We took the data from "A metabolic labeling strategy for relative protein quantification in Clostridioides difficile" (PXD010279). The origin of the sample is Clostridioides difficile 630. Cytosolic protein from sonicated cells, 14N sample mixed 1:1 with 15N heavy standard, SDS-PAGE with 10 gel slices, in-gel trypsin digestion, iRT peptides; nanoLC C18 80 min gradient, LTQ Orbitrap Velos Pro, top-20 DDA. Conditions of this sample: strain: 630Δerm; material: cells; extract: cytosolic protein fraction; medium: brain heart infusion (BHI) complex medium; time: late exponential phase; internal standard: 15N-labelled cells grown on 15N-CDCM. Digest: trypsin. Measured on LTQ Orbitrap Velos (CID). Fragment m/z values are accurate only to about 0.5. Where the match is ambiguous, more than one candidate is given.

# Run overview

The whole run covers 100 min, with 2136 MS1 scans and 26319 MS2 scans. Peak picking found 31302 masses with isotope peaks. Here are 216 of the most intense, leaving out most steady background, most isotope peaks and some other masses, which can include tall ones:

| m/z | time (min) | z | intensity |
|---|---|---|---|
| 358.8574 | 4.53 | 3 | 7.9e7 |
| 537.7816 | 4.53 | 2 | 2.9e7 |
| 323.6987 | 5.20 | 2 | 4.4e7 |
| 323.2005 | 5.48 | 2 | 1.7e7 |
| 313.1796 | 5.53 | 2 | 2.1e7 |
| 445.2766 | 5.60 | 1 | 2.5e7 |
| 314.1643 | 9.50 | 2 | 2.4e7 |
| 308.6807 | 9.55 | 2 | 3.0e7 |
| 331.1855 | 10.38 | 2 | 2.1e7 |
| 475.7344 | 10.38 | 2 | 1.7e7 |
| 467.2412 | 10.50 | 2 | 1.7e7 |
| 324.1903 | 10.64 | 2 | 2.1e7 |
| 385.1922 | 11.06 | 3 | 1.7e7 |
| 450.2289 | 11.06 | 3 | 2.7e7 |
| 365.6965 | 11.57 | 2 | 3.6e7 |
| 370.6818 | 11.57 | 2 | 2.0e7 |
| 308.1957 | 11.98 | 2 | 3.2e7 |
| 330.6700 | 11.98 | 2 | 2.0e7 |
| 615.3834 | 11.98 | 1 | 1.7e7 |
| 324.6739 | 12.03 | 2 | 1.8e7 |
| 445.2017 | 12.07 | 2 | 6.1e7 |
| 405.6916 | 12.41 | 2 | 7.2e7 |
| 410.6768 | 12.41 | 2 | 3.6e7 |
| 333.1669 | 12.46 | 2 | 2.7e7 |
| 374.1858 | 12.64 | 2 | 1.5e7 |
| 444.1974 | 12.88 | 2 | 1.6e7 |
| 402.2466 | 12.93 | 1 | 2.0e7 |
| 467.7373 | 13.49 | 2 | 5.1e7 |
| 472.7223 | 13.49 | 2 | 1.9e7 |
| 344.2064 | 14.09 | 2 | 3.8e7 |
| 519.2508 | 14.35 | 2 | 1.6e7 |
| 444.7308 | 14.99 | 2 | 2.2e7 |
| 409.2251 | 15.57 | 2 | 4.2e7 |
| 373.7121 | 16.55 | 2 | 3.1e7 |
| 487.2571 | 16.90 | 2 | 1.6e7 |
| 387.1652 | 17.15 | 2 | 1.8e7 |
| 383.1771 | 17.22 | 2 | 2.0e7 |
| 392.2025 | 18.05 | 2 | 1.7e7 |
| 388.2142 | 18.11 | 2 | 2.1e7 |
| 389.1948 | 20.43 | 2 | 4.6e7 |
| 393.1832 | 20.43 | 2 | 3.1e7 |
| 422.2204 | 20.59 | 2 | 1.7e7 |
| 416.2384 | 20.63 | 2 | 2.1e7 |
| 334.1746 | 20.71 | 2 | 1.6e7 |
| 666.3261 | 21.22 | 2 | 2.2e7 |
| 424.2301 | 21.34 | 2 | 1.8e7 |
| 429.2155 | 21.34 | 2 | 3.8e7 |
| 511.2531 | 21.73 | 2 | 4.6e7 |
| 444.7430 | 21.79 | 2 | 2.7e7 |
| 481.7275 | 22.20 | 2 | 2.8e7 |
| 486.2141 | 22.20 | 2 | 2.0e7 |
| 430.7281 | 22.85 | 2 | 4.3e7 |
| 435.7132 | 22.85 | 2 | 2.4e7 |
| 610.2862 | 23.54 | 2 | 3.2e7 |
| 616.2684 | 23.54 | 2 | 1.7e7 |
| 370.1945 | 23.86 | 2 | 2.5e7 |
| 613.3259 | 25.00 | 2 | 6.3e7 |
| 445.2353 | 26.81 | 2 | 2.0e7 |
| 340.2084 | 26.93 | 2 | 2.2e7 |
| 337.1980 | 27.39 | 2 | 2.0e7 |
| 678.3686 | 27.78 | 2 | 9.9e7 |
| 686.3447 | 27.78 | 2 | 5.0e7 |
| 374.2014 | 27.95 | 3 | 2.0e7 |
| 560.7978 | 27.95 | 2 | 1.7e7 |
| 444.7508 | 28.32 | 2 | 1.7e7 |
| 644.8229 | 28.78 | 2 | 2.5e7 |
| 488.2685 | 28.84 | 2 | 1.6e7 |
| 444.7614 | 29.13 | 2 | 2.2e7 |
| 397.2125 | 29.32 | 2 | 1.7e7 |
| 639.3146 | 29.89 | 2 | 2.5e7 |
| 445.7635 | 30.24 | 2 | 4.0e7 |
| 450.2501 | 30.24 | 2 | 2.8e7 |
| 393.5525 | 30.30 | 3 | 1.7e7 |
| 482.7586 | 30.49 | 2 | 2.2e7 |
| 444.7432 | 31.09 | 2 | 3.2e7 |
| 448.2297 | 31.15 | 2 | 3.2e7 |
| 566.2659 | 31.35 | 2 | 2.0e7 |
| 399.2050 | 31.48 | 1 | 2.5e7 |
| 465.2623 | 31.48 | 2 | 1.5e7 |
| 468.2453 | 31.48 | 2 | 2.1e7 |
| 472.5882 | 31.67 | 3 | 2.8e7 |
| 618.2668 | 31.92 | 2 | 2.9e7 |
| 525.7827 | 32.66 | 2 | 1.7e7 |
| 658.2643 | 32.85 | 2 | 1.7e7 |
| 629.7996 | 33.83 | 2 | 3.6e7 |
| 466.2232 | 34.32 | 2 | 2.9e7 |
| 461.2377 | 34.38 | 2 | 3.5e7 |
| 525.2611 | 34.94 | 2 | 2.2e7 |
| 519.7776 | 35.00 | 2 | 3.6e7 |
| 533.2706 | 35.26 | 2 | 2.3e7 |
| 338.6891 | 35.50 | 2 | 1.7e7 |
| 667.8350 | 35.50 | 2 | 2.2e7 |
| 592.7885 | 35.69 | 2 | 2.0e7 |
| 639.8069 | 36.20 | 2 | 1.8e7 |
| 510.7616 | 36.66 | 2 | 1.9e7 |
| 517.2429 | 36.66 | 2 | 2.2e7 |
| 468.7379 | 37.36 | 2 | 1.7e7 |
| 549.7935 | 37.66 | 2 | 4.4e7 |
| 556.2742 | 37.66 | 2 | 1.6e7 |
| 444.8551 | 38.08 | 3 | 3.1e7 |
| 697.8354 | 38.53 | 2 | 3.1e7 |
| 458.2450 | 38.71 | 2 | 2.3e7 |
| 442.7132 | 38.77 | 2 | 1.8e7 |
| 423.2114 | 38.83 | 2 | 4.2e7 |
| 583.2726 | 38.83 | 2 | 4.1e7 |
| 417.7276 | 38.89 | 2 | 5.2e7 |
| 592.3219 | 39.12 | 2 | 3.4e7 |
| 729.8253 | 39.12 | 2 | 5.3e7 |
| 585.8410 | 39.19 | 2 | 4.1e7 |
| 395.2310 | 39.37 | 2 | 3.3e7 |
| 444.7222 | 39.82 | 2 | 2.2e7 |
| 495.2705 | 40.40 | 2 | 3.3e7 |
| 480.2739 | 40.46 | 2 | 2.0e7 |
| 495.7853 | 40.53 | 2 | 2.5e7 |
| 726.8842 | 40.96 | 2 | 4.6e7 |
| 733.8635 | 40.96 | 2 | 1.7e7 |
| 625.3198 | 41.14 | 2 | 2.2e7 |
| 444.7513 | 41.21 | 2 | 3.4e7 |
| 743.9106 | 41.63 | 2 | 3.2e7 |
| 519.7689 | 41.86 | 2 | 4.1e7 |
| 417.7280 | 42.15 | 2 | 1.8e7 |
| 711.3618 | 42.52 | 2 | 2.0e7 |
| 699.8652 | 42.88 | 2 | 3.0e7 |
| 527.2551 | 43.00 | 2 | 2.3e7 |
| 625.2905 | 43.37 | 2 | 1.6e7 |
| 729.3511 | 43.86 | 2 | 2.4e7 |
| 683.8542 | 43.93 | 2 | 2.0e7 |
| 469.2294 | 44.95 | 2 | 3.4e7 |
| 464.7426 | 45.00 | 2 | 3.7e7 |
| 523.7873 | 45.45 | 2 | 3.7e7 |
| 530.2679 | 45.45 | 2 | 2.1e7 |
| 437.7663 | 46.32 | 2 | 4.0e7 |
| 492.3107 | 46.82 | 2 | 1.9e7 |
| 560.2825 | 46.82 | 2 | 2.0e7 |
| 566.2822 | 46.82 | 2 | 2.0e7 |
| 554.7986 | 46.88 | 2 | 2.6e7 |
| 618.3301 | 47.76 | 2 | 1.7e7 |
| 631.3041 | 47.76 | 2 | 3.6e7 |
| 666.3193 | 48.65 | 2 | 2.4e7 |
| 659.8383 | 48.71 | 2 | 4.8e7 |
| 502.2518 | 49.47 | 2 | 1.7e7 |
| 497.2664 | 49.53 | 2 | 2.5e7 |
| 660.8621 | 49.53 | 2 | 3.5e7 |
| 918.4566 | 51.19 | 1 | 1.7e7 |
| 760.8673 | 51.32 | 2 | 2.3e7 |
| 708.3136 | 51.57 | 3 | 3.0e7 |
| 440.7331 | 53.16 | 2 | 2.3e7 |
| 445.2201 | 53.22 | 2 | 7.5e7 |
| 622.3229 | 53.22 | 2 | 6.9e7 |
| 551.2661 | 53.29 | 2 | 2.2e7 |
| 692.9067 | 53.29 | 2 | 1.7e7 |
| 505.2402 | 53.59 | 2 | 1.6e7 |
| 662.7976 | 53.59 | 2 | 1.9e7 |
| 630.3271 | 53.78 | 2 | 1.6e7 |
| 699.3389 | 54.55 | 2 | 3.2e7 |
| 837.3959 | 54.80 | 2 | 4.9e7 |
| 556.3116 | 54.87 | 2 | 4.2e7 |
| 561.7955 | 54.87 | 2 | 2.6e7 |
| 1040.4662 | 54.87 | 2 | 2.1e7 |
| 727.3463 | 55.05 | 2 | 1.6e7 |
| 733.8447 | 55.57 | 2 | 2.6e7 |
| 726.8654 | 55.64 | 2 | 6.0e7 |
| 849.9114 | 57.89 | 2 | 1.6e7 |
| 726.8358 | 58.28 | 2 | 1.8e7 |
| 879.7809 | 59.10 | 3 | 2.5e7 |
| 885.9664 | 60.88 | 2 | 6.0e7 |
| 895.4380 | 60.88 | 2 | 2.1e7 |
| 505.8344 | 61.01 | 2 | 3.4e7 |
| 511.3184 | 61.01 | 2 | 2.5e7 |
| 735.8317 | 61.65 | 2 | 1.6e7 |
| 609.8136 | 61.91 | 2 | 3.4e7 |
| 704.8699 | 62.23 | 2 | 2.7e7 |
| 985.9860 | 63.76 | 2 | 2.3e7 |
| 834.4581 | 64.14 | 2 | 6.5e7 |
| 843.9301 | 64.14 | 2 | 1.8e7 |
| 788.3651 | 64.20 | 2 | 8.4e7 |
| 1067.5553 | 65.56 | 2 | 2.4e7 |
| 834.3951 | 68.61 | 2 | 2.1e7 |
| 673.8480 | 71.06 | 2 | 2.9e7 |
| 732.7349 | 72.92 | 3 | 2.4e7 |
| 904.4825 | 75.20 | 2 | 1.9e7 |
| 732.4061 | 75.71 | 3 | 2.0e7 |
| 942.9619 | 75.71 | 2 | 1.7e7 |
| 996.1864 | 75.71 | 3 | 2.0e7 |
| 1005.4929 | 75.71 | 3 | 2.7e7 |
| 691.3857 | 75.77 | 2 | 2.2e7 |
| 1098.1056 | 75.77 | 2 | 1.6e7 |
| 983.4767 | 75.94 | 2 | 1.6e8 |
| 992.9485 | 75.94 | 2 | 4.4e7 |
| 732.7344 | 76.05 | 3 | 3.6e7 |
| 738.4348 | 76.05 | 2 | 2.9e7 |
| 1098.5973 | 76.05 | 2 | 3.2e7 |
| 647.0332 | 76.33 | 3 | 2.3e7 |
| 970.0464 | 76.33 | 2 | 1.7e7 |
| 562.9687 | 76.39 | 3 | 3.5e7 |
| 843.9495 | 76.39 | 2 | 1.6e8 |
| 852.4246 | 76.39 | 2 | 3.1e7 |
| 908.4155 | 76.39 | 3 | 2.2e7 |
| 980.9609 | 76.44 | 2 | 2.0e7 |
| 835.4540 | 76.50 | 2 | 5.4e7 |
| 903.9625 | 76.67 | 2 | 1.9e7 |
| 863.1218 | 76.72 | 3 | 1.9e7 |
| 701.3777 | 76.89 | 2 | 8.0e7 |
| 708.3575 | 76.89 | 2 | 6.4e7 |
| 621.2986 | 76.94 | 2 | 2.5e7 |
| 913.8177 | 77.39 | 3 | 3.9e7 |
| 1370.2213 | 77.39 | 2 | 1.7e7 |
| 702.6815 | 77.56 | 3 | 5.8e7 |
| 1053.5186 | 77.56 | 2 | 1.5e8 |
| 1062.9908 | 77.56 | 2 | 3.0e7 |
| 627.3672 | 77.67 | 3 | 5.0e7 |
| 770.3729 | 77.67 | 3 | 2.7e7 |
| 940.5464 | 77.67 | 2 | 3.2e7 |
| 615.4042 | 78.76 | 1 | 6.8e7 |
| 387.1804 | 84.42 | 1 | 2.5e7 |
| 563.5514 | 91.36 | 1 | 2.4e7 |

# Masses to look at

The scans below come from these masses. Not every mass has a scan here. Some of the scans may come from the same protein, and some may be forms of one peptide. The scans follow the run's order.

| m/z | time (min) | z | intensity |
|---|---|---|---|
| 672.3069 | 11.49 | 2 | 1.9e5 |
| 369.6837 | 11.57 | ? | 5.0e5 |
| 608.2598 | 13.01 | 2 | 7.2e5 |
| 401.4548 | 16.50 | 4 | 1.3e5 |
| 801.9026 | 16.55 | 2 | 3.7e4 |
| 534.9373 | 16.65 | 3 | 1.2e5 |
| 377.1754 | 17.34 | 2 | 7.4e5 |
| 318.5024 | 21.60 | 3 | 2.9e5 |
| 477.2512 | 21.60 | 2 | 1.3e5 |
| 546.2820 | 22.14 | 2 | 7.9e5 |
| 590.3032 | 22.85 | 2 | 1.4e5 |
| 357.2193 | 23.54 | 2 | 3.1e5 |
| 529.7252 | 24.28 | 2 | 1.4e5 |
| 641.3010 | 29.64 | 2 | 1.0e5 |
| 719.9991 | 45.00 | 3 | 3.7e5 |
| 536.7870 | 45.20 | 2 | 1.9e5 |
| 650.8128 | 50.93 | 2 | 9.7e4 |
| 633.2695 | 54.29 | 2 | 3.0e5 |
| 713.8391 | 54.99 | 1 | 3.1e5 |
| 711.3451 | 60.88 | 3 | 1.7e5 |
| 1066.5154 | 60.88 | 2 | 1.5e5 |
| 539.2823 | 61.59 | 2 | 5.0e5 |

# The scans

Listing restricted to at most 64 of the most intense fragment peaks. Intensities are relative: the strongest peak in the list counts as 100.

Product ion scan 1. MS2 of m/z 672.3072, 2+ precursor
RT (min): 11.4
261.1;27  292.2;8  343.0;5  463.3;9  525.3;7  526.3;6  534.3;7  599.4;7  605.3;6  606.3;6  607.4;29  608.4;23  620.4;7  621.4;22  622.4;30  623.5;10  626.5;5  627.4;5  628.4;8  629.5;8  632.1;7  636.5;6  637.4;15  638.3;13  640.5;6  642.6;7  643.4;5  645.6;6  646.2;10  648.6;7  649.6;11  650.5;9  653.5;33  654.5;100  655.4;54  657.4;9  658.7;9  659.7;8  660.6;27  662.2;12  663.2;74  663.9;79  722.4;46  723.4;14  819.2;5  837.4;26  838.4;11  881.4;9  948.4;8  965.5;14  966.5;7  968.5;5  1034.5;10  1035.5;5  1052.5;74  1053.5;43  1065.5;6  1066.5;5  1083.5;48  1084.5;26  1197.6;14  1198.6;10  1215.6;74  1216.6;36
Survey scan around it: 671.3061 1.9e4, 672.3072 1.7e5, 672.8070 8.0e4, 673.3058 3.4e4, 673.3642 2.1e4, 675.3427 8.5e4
Top candidate: KYSQDTSASDGGK
Confidence: firm
Source protein: Peptidylprolyl isomerase PrsA-like (prsA1, Q180Z8)
Assigned peaks: 261.1 -> y3, 292.2 -> b2, 463.3 -> y5, 534.3 -> y6, 605.3 -> b5-NH3, 621.4 -> y7, 622.4 -> b5, 623.5 -> b5 M+1, 663.2 -> precursor-H2O^2, 722.4 -> y8, 723.4 -> b6, 837.4 -> y9, 838.4 -> y9 M+1, 881.4 -> b8, 948.4 -> y10-NH3, 965.5 -> y10, 966.5 -> y10 M+1, 968.5 -> b9, 1034.5 -> y11-H2O, 1052.5 -> y11, 1053.5 -> y11 M+1, 1065.5 -> b10-H2O, 1083.5 -> b10, 1084.5 -> b10 M+1, 1197.6 -> b12, 1215.6 -> y12, 1216.6 -> y12 M+1

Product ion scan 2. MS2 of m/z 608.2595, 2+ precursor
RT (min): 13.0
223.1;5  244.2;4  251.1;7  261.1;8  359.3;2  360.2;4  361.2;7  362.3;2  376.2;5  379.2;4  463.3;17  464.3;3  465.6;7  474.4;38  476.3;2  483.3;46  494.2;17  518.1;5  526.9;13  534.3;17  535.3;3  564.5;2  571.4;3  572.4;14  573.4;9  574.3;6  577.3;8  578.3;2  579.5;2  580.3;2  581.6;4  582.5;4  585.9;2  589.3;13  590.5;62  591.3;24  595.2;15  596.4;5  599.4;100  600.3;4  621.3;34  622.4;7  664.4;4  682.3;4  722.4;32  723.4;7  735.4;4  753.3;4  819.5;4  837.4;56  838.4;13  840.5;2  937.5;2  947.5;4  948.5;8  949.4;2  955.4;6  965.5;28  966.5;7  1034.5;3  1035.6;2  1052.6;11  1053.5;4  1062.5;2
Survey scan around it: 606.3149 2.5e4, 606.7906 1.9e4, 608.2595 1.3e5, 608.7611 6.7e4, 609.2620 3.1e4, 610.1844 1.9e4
Compared with scan 1, the neutral mass is about 128.10 Da lighter. The peaks in common include scan 1's y3, y5, y6, y7, y8, y9, y10 and y11. Moved by the same mass: scan 1's b5 to 494.2 (b4 here), b6 to 595.2 (b5 here), b8 to 753.3 (b7 here), b9 to 840.5 (b8 here), b10 to 955.4 (b9 here).
Top candidate: YSQDTSASDGGK
Confidence: firm
Source protein: Peptidylprolyl isomerase PrsA-like (prsA1, Q180Z8)
Assigned peaks: 223.1 -> a2, 244.2 -> y3-NH3, 251.1 -> b2, 261.1 -> y3, 359.3 -> y4-NH3, 361.2 -> b3-H2O, 376.2 -> y4, 379.2 -> b3, 463.3 -> y5, 464.3 -> y5 M+1, 474.4 -> y10-H2O^2, 476.3 -> b4-H2O, 483.3 -> y10^2, 494.2 -> b4, 526.9 -> y11^2, 534.3 -> y6, 535.3 -> y6 M+1, 577.3 -> b5-H2O, 578.3 -> b5-NH3, 595.2 -> b5, 596.4 -> b5 M+1, 599.4 -> precursor-H2O^2, 621.3 -> y7, 622.4 -> y7 M+1, 664.4 -> b6-H2O, 682.3 -> b6, 722.4 -> y8, 723.4 -> y8 M+1, 735.4 -> b7-H2O, 753.3 -> b7, 819.5 -> y9-H2O, 837.4 -> y9, 838.4 -> y9 M+1, 840.5 -> b8, 937.5 -> b9-H2O, 947.5 -> y10-H2O, 948.5 -> y10-NH3, 949.4 -> y10-NH3 M+1, 955.4 -> b9, 965.5 -> y10, 966.5 -> y10 M+1, 1034.5 -> y11-H2O, 1052.6 -> y11, 1053.5 -> y11 M+1

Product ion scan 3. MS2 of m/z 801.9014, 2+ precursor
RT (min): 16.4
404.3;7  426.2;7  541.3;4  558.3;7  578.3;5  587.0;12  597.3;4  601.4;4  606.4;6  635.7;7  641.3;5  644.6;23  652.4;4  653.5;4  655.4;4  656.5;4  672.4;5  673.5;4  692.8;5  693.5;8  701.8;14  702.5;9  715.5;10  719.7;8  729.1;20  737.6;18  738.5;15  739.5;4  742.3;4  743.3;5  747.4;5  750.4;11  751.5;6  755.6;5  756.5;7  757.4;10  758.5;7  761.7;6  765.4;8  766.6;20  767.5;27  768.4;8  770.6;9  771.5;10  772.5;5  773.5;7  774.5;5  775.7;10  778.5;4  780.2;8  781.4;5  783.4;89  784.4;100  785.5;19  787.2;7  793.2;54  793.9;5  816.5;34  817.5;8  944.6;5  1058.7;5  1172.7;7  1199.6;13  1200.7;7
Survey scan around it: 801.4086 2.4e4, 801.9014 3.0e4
Top candidate: TVDDNNKPLSDKEK
Confidence: firm
Source protein: Peptidylprolyl isomerase PrsA-like (prsA1, Q180Z8)
Assigned peaks: 404.3 -> y3, 587.0 -> y10^2, 606.4 -> y5, 641.3 -> b6-H2O, 644.6 -> y11^2, 701.8 -> y12^2, 729.1 -> b13^2, 787.2 -> b7, 793.2 -> precursor-H2O^2, 816.5 -> y7, 817.5 -> y7 M+1, 944.6 -> y8, 1172.7 -> y10, 1199.6 -> b11, 1200.7 -> b11 M+1

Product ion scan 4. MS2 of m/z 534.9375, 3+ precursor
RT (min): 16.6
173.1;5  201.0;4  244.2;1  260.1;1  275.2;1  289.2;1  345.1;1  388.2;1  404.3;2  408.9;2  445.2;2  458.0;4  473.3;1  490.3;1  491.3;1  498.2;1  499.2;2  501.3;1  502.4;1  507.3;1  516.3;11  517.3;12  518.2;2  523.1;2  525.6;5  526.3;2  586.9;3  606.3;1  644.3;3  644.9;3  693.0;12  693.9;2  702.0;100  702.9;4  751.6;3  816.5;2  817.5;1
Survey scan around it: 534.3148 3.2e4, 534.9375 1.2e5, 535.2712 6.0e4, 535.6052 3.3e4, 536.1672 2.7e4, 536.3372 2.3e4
Same neutral mass as scan 3, at another charge and at about the same time. The peaks in common include that scan's y10^2, y11^2 and y12^2.
Top candidate: TVDDNNKPLSDKEK
Confidence: firm
Source protein: Peptidylprolyl isomerase PrsA-like (prsA1, Q180Z8)
Assigned peaks: 173.1 -> a2, 201.0 -> b2, 517.3 -> a5, 586.9 -> y10^2, 644.3 -> y11^2, 693.0 -> y12-H2O^2, 702.0 -> y12^2, 751.6 -> y13^2

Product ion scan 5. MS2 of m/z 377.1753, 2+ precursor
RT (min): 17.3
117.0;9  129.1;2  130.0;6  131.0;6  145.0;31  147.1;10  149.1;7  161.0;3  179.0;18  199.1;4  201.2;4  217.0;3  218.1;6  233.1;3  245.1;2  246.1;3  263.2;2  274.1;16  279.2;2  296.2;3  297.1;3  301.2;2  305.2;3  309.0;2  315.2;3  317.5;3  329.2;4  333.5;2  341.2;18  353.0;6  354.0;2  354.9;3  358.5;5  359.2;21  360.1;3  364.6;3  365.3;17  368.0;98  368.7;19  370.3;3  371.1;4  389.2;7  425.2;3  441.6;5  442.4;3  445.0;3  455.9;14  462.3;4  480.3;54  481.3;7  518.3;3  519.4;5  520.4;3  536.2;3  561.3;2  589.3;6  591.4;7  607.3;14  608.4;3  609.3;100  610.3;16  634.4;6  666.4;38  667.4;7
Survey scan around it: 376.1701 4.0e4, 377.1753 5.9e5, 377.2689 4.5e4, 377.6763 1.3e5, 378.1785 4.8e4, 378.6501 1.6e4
Top candidate: SGEDFAK
Confidence: firm
Source protein: Peptidylprolyl isomerase PrsA-like (prsA1, Q180Z8)
Assigned peaks: 117.0 -> a2, 129.1 -> y1-H2O, 145.0 -> b2, 147.1 -> y1, 218.1 -> y2, 246.1 -> a3, 274.1 -> b3, 365.3 -> y3, 368.0 -> precursor-H2O^2, 371.1 -> b4-H2O, 389.2 -> b4, 462.3 -> y4-H2O, 480.3 -> y4, 481.3 -> y4 M+1, 518.3 -> b5-H2O, 536.2 -> b5, 589.3 -> b6-H2O, 607.3 -> b6, 608.4 -> b6 M+1, 609.3 -> y5, 610.3 -> y5 M+1, 666.4 -> y6, 667.4 -> y6 M+1

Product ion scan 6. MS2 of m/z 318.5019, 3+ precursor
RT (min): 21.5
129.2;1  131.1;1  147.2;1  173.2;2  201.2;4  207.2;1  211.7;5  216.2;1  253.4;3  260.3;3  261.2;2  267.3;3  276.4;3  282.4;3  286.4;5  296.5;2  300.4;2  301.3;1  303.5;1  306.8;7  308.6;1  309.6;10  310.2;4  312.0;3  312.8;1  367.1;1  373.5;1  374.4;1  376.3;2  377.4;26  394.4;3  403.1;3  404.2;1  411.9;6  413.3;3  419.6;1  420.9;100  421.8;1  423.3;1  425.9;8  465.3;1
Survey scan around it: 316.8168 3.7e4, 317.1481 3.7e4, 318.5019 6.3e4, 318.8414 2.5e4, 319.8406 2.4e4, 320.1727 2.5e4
Top candidate: ISSDEFKK
Confidence: good
Source protein: Peptidylprolyl isomerase PrsA-like (prsA1, Q180Z8)
Assigned peaks: 173.2 -> a2, 201.2 -> b2, 276.4 -> y4^2, 377.4 -> y6^2, 403.1 -> b4, 420.9 -> y7^2

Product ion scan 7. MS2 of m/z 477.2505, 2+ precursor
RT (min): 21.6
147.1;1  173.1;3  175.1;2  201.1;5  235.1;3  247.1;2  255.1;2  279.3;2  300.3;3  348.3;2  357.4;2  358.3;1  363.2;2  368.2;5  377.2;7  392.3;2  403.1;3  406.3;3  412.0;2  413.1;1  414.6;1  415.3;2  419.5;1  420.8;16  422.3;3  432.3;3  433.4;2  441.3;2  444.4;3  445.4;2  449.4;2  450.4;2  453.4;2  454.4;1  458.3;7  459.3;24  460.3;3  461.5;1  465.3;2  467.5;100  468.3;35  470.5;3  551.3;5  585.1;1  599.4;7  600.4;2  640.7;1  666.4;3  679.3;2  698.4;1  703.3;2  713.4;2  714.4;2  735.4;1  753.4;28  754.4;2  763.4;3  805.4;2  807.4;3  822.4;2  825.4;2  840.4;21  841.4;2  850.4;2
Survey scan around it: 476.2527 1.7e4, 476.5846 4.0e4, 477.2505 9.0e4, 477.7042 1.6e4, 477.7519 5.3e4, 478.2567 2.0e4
Same neutral mass as scan 6, in a different charge state and at about the same time. Shared peaks include scan 6's b2, b4, y6^2 and y7^2.
Top candidate: ISSDEFKK
Confidence: firm
Source protein: Peptidylprolyl isomerase PrsA-like (prsA1, Q180Z8)
Assigned peaks: 173.1 -> a2, 201.1 -> b2, 377.2 -> y6^2, 403.1 -> b4, 420.8 -> y7^2, 422.3 -> y3, 551.3 -> y4, 666.4 -> y5, 679.3 -> b6, 753.4 -> y6, 754.4 -> y6 M+1, 807.4 -> b7, 840.4 -> y7, 841.4 -> y7 M+1

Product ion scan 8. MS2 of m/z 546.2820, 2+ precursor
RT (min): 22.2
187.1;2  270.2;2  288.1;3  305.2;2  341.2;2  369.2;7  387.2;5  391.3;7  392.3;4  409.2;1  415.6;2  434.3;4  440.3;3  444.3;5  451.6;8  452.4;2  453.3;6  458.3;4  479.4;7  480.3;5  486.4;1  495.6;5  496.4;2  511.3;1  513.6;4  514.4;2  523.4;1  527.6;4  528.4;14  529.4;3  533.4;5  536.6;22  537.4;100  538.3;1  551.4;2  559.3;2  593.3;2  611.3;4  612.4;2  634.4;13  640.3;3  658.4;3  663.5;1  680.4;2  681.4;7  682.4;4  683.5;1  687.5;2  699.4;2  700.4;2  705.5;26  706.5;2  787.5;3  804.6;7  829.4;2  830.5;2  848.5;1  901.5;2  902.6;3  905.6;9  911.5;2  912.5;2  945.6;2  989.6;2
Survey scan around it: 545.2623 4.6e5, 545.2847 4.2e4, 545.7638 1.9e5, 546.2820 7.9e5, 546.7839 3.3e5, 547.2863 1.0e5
Top candidate: GETVATVEGTK
Confidence: firm
Source protein: Peptidylprolyl isomerase PrsA-like (prsA1, Q180Z8)
Assigned peaks: 288.1 -> b3, 305.2 -> y3, 369.2 -> b4-H2O, 387.2 -> b4, 434.3 -> y4, 440.3 -> b5-H2O, 453.3 -> y9^2, 458.3 -> b5, 533.4 -> y5, 537.4 -> precursor-H2O^2, 559.3 -> b6, 634.4 -> y6, 640.3 -> b7-H2O, 658.4 -> b7, 705.5 -> y7, 706.5 -> y7 M+1, 804.6 -> y8, 905.6 -> y9, 945.6 -> b10

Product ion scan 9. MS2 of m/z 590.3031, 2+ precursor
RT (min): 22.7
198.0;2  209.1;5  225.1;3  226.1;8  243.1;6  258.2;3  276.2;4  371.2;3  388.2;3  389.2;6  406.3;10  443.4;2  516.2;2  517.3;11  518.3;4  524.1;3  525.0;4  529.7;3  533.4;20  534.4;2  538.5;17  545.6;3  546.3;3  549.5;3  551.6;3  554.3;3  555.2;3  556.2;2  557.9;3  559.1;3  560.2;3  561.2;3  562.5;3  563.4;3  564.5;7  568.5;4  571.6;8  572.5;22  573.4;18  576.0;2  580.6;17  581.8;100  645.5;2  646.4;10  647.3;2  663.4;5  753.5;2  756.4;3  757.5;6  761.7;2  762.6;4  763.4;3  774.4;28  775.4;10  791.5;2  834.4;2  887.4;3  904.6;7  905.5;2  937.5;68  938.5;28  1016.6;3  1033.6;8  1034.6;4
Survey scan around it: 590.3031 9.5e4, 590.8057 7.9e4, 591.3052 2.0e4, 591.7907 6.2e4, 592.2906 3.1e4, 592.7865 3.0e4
Top candidate: NKYQEQIEK
Confidence: firm
Source protein: Peptidylprolyl isomerase PrsA-like (prsA1, Q180Z8)
Assigned peaks: 226.1 -> b2-NH3, 243.1 -> b2, 258.2 -> y2-H2O, 276.2 -> y2, 388.2 -> b3-H2O, 406.3 -> b3, 517.3 -> y4, 518.3 -> y4 M+1, 533.4 -> y8^2, 646.4 -> y5, 647.3 -> y5 M+1, 663.4 -> b5, 756.4 -> y6-H2O, 757.5 -> y6-NH3, 774.4 -> y6, 775.4 -> y6 M+1, 791.5 -> b6, 887.4 -> b7-NH3, 904.6 -> b7, 905.5 -> b7 M+1, 937.5 -> y7, 938.5 -> y7 M+1, 1016.6 -> b8-NH3, 1033.6 -> b8, 1034.6 -> b8 M+1

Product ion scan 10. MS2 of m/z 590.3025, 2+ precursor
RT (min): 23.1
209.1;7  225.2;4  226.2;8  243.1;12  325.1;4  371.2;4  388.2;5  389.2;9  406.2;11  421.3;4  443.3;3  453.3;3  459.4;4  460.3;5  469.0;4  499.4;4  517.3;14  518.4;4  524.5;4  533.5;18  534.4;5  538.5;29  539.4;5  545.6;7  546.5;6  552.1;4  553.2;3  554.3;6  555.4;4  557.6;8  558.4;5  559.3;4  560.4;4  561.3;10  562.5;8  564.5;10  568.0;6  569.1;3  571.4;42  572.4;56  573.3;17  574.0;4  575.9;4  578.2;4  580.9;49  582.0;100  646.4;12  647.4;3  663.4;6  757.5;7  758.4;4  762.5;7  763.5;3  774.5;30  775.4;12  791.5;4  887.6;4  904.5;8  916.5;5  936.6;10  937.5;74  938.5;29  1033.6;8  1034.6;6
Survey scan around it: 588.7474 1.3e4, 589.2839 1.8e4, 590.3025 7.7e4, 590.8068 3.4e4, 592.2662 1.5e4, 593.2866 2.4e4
The same precursor as scan 9 and at about the same time. Recurring here: scan 9's b6, b7, b8, y4, y5, y6, y7 and y8^2.
Top candidate: NKYQEQIEK
Confidence: firm
Source protein: Peptidylprolyl isomerase PrsA-like (prsA1, Q180Z8)
Assigned peaks: 225.2 -> b2-H2O, 226.2 -> b2-NH3, 243.1 -> b2, 371.2 -> y3-H2O, 388.2 -> b3-H2O, 389.2 -> y3 or b3-NH3, 406.2 -> b3, 499.4 -> y4-H2O, 517.3 -> y4, 518.4 -> y4 M+1, 533.5 -> y8^2, 580.9 -> precursor-H2O^2, 646.4 -> y5, 647.4 -> y5 M+1, 663.4 -> b5, 757.5 -> y6-NH3, 758.4 -> y6-NH3 M+1, 774.5 -> y6, 775.4 -> y6 M+1, 791.5 -> b6, 904.5 -> b7, 937.5 -> y7, 938.5 -> y7 M+1, 1033.6 -> b8, 1034.6 -> b8 M+1

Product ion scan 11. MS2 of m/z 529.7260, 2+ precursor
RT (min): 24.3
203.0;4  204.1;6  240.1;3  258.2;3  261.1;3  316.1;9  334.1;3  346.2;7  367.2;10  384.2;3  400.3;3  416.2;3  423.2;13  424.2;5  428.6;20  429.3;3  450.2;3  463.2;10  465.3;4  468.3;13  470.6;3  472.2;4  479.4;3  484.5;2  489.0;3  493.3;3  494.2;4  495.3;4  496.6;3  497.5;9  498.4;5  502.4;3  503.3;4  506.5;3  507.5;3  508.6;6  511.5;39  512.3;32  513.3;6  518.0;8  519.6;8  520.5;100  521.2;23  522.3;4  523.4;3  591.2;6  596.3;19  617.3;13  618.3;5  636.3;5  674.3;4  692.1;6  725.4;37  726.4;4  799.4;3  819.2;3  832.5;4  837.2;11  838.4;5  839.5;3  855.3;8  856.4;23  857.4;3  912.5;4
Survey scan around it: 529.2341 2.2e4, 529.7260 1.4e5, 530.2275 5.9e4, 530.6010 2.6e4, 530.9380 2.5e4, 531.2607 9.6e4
Top candidate: DSMEQTYGK
Confidence: firm
Source protein: Peptidylprolyl isomerase PrsA-like (prsA1, Q180Z8)
Assigned peaks: 203.0 -> b2, 204.1 -> y2, 316.1 -> b3-H2O, 334.1 -> b3, 367.2 -> y3, 428.6 -> y7^2, 450.2 -> y4-H2O, 463.2 -> b4, 468.3 -> y4, 472.2 -> y8^2, 520.5 -> precursor-H2O^2, 591.2 -> b5, 596.3 -> y5, 674.3 -> b6-H2O, 725.4 -> y6, 726.4 -> y6 M+1, 855.3 -> b7, 856.4 -> y7, 857.4 -> y7 M+1, 912.5 -> b8

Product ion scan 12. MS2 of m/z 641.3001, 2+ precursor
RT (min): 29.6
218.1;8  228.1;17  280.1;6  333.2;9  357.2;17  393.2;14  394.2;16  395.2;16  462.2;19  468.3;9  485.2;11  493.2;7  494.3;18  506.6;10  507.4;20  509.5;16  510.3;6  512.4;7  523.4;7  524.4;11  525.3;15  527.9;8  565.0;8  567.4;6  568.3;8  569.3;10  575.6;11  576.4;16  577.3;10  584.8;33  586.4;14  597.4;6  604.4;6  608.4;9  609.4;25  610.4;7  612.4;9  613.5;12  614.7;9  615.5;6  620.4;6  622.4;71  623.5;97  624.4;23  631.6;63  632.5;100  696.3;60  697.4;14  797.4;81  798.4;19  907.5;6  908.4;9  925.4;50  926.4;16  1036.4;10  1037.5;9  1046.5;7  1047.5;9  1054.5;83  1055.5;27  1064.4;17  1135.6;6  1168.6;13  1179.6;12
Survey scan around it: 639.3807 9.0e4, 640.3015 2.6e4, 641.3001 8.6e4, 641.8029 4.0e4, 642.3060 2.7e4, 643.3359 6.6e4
Top candidate: INEQTSFEDAK
Confidence: firm
Source protein: Peptidylprolyl isomerase PrsA-like (prsA1, Q180Z8)
Assigned peaks: 218.1 -> y2, 228.1 -> b2, 333.2 -> y3, 357.2 -> b3, 462.2 -> y4, 468.3 -> b4-NH3, 485.2 -> b4, 527.9 -> y9^2, 568.3 -> b5-H2O, 569.3 -> b5-NH3, 584.8 -> y10^2, 586.4 -> b5, 609.4 -> y5, 610.4 -> y5 M+1, 632.5 -> precursor-H2O^2, 696.3 -> y6, 697.4 -> y6 M+1, 797.4 -> y7, 798.4 -> y7 M+1, 907.5 -> y8-H2O, 908.4 -> y8-NH3, 925.4 -> y8, 926.4 -> y8 M+1, 1036.4 -> y9-H2O or a9, 1046.5 -> b9-H2O, 1047.5 -> b9-NH3, 1054.5 -> y9, 1055.5 -> y9 M+1, 1064.4 -> b9, 1135.6 -> b10, 1168.6 -> y10

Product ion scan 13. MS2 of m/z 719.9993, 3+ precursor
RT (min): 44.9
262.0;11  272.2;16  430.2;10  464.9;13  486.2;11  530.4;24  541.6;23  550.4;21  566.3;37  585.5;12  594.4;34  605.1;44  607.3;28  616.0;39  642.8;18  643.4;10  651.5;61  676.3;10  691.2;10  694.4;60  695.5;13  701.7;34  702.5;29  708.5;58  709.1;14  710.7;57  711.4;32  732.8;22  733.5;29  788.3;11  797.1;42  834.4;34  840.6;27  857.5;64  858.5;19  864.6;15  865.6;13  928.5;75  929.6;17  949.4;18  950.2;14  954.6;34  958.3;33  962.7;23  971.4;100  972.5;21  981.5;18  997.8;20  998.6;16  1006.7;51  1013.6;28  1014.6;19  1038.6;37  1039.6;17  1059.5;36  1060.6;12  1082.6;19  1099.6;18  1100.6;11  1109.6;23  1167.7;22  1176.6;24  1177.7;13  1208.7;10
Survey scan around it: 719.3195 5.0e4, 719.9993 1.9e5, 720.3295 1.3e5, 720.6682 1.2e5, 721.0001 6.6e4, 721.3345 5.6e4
Top candidate: DQQEKDLAMQNYQSNFAK
Confidence: firm
Source protein: Peptidylprolyl isomerase PrsA-like (prsA1, Q180Z8)
Assigned peaks: 464.9 -> b8^2, 530.4 -> b9^2, 550.4 -> y9^2, 566.3 -> y5, 585.5 -> b10-H2O^2, 594.4 -> b10^2, 616.0 -> y10^2, 651.5 -> y11^2 or b11^2, 694.4 -> y6, 695.5 -> y6 M+1, 732.8 -> b12^2, 797.1 -> b13^2, 840.6 -> b14^2, 857.5 -> y7 or b7, 928.5 -> b8, 929.6 -> b8 M+1, 958.3 -> y16^2, 971.4 -> y8 or b16^2, 1006.7 -> b17^2, 1059.5 -> b9, 1060.6 -> b9 M+1, 1082.6 -> y9-NH3, 1099.6 -> y9, 1100.6 -> y9 M+1

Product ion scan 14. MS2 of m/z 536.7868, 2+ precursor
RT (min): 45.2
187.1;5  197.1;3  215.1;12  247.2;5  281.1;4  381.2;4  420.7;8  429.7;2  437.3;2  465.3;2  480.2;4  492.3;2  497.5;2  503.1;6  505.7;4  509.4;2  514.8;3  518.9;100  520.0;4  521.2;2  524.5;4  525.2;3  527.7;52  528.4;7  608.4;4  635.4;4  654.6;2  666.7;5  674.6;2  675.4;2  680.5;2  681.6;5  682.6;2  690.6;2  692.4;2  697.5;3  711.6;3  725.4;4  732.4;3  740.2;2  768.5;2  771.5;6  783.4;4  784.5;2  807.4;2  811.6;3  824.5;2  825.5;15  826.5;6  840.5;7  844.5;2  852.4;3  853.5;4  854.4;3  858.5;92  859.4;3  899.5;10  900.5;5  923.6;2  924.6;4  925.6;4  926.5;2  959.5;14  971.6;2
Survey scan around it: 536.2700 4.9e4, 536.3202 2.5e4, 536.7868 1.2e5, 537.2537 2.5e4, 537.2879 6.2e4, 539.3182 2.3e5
Top candidate: ITSYNISFK
Confidence: firm
Source protein: Ferric-uptake regulator (CD630_08260, Q18A23)
Assigned peaks: 187.1 -> a2, 197.1 -> b2-H2O, 215.1 -> b2, 381.2 -> y3, 437.3 -> a4, 465.3 -> b4, 527.7 -> precursor-H2O^2, 608.4 -> y5, 692.4 -> b6, 771.5 -> y6, 840.5 -> y7-H2O, 858.5 -> y7, 859.4 -> y7 M+1, 926.5 -> b8, 959.5 -> y8

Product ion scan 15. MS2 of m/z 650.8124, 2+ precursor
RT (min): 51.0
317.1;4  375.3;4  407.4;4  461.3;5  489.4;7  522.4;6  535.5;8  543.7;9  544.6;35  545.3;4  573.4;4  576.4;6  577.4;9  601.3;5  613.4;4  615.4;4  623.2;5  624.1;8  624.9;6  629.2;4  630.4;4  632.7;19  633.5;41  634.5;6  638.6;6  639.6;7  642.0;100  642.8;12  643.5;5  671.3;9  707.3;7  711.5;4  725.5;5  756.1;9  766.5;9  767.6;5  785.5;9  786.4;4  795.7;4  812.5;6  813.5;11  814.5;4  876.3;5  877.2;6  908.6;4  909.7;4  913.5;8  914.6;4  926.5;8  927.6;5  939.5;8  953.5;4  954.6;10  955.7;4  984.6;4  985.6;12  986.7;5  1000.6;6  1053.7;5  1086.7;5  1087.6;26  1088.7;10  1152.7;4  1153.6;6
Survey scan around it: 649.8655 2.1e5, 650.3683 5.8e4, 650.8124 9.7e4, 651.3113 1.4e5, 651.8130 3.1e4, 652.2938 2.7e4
Top candidate: VNSSFDESFIR
Confidence: firm
Source protein: ABC-type transport system,pristinamycin/multidrug-family ATP-binding protein (CD630_25930, Q182T3)
Assigned peaks: 522.4 -> y4, 535.5 -> b5 or y9-H2O^2, 544.6 -> y9^2, 633.5 -> b6-NH3 or y5-H2O, 642.0 -> precursor-H2O^2, 766.5 -> y6, 767.6 -> y6 M+1, 913.5 -> y7, 914.6 -> y7 M+1, 985.6 -> a9, 1000.6 -> y8, 1087.6 -> y9, 1088.7 -> y9 M+1

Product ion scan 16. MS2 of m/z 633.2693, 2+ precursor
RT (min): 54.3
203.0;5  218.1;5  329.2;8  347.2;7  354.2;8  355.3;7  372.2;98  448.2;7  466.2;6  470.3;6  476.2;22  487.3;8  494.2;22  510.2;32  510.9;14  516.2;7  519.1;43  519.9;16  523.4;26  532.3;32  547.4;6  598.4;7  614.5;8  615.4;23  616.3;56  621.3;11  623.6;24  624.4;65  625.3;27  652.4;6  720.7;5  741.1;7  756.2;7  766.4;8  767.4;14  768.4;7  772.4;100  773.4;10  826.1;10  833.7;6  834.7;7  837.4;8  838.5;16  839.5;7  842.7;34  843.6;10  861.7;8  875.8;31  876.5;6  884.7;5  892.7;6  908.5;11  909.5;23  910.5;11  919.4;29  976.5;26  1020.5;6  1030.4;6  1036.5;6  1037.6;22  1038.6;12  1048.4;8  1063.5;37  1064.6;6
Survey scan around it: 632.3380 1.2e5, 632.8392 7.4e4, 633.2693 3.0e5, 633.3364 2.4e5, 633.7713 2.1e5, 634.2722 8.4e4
Top candidate: SDSGFFDYEAK
Confidence: firm
Source protein: D-alanine--D-alanine ligase (ddl, Q18BS9)
Assigned peaks: 203.0 -> b2, 218.1 -> y2, 466.2 -> a5, 476.2 -> b5-H2O, 494.2 -> b5, 510.2 -> y4, 523.4 -> y9-H2O^2, 532.3 -> y9^2, 624.4 -> precursor-H2O^2, 625.3 -> y5, 756.2 -> b7, 772.4 -> y6, 773.4 -> y6 M+1, 919.4 -> y7, 976.5 -> y8, 1030.4 -> b9-H2O, 1048.4 -> b9, 1063.5 -> y9, 1064.6 -> y9 M+1

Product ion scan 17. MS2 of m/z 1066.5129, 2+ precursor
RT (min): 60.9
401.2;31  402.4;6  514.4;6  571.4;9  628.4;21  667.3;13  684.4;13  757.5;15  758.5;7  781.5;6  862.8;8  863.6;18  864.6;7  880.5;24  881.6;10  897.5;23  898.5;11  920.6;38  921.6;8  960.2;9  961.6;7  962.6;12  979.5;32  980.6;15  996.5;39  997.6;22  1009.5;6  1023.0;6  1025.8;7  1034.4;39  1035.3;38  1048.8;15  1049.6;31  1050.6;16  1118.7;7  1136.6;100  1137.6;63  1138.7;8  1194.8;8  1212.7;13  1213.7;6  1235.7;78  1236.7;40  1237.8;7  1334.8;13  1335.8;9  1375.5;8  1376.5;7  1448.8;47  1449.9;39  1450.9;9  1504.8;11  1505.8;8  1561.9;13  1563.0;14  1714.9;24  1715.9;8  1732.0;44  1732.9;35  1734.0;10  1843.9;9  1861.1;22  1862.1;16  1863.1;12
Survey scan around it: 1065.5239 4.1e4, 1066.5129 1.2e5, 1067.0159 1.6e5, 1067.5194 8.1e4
Top candidate: NVNNEINVVSEYENIEPR
Confidence: firm
Source protein: Glucose-1-phosphate adenylyltransferase (glgC, Q18A75)
Assigned peaks: 401.2 -> y3, 402.4 -> y3 M+1, 514.4 -> y4, 571.4 -> b5, 628.4 -> y5, 667.3 -> b6-NH3, 684.4 -> b6, 757.5 -> y6, 758.5 -> y6 M+1, 781.5 -> b7-NH3, 880.5 -> b8-NH3, 881.6 -> b8-NH3 M+1, 897.5 -> b8, 898.5 -> b8 M+1, 920.6 -> y7, 921.6 -> y7 M+1, 960.2 -> y16^2, 996.5 -> b9, 997.6 -> b9 M+1, 1009.5 -> y17^2, 1049.6 -> y8, 1050.6 -> y8 M+1, 1118.7 -> y9-H2O, 1136.6 -> y9, 1137.6 -> y9 M+1, 1194.8 -> b11-H2O, 1212.7 -> b11, 1213.7 -> b11 M+1, 1235.7 -> y10, 1236.7 -> y10 M+1, 1334.8 -> y11, 1335.8 -> y11 M+1, 1375.5 -> b12, 1376.5 -> b12 M+1, 1448.8 -> y12, 1449.9 -> y12 M+1, 1504.8 -> b13, 1505.8 -> b13 M+1, 1561.9 -> y13, 1563.0 -> y13 M+1, 1714.9 -> b15-NH3, 1715.9 -> b15-NH3 M+1, 1732.0 -> b15, 1732.9 -> b15 M+1, 1843.9 -> b16-NH3, 1861.1 -> b16, 1862.1 -> b16 M+1

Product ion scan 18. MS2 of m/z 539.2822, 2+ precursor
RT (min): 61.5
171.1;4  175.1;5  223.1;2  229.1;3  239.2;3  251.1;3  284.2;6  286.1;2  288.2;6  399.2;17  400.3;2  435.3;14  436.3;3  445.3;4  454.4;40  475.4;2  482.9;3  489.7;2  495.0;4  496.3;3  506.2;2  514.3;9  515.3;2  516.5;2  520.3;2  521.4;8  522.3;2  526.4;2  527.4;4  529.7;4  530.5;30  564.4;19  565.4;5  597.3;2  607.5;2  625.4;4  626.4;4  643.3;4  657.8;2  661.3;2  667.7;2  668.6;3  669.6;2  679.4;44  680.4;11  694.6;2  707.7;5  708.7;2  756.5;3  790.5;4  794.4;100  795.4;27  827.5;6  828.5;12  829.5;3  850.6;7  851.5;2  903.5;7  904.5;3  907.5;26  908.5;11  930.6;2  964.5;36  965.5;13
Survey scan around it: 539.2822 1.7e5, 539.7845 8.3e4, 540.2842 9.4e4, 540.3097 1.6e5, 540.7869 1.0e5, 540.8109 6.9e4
Top candidate: LGIDDEFLR
Confidence: firm
Source protein: Peptidylprolyl isomerase PrsA-like (prsA1, Q180Z8)
Assigned peaks: 171.1 -> b2, 175.1 -> y1, 284.2 -> b3, 288.2 -> y2, 399.2 -> b4, 400.3 -> b4 M+1, 435.3 -> y3, 436.3 -> y3 M+1, 454.4 -> y7^2, 496.3 -> b5-H2O, 514.3 -> b5, 515.3 -> b5 M+1, 530.5 -> precursor-H2O^2, 564.4 -> y4, 565.4 -> y4 M+1, 625.4 -> b6-H2O, 643.3 -> b6, 679.4 -> y5, 680.4 -> y5 M+1, 790.5 -> b7, 794.4 -> y6, 795.4 -> y6 M+1, 903.5 -> b8, 904.5 -> b8 M+1, 907.5 -> y7, 908.5 -> y7 M+1, 964.5 -> y8, 965.5 -> y8 M+1

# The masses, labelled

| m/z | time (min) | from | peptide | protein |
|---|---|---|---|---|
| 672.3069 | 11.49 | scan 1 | KYSQDTSASDGGK | prsA1 |
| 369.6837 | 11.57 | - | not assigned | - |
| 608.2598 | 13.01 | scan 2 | YSQDTSASDGGK | prsA1 |
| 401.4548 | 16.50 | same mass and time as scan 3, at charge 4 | TVDDNNKPLSDKEK | prsA1 |
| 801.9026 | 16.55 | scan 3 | TVDDNNKPLSDKEK | prsA1 |
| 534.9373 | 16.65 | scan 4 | TVDDNNKPLSDKEK | prsA1 |
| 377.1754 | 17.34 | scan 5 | SGEDFAK | prsA1 |
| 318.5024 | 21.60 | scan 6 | ISSDEFKK | prsA1 |
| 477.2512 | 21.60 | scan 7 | ISSDEFKK | prsA1 |
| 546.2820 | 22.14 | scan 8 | GETVATVEGTK | prsA1 |
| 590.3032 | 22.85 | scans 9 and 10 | NKYQEQIEK | prsA1 |
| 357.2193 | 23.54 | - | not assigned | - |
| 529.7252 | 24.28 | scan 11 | DSMEQTYGK | prsA1 |
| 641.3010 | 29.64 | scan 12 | INEQTSFEDAK | prsA1 |
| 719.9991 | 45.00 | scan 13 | DQQEKDLAMQNYQSNFAK | prsA1 |
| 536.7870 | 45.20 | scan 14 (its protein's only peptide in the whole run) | ITSYNISFK | Ferric-uptake regulator (Q18A23) (rests on one peptide) |
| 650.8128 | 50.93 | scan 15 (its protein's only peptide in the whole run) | VNSSFDESFIR | ABC-type transport system,pristinamycin/multidrug-family ATP-binding protein (Q182T3) (rests on one peptide) |
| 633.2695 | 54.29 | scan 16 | SDSGFFDYEAK | ddl |
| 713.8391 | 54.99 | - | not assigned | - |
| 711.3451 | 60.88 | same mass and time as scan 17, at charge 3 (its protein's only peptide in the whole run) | NVNNEINVVSEYENIEPR | glgC (rests on one peptide) |
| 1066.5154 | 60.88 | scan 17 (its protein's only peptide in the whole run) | NVNNEINVVSEYENIEPR | glgC (rests on one peptide) |
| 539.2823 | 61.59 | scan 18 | LGIDDEFLR | prsA1 |

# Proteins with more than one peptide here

- Scans 1, 2, 3, 4, 5, 6, 7, 8, 9, 10, 11, 12, 13 and 18: 11 peptides of Peptidylprolyl isomerase PrsA-like (prsA1, Q180Z8). These scans cover residues 25-43, 50-58, 129-155, 189-202, 218-224, 228-240, 284-294 and 304-312 of its 331 residues.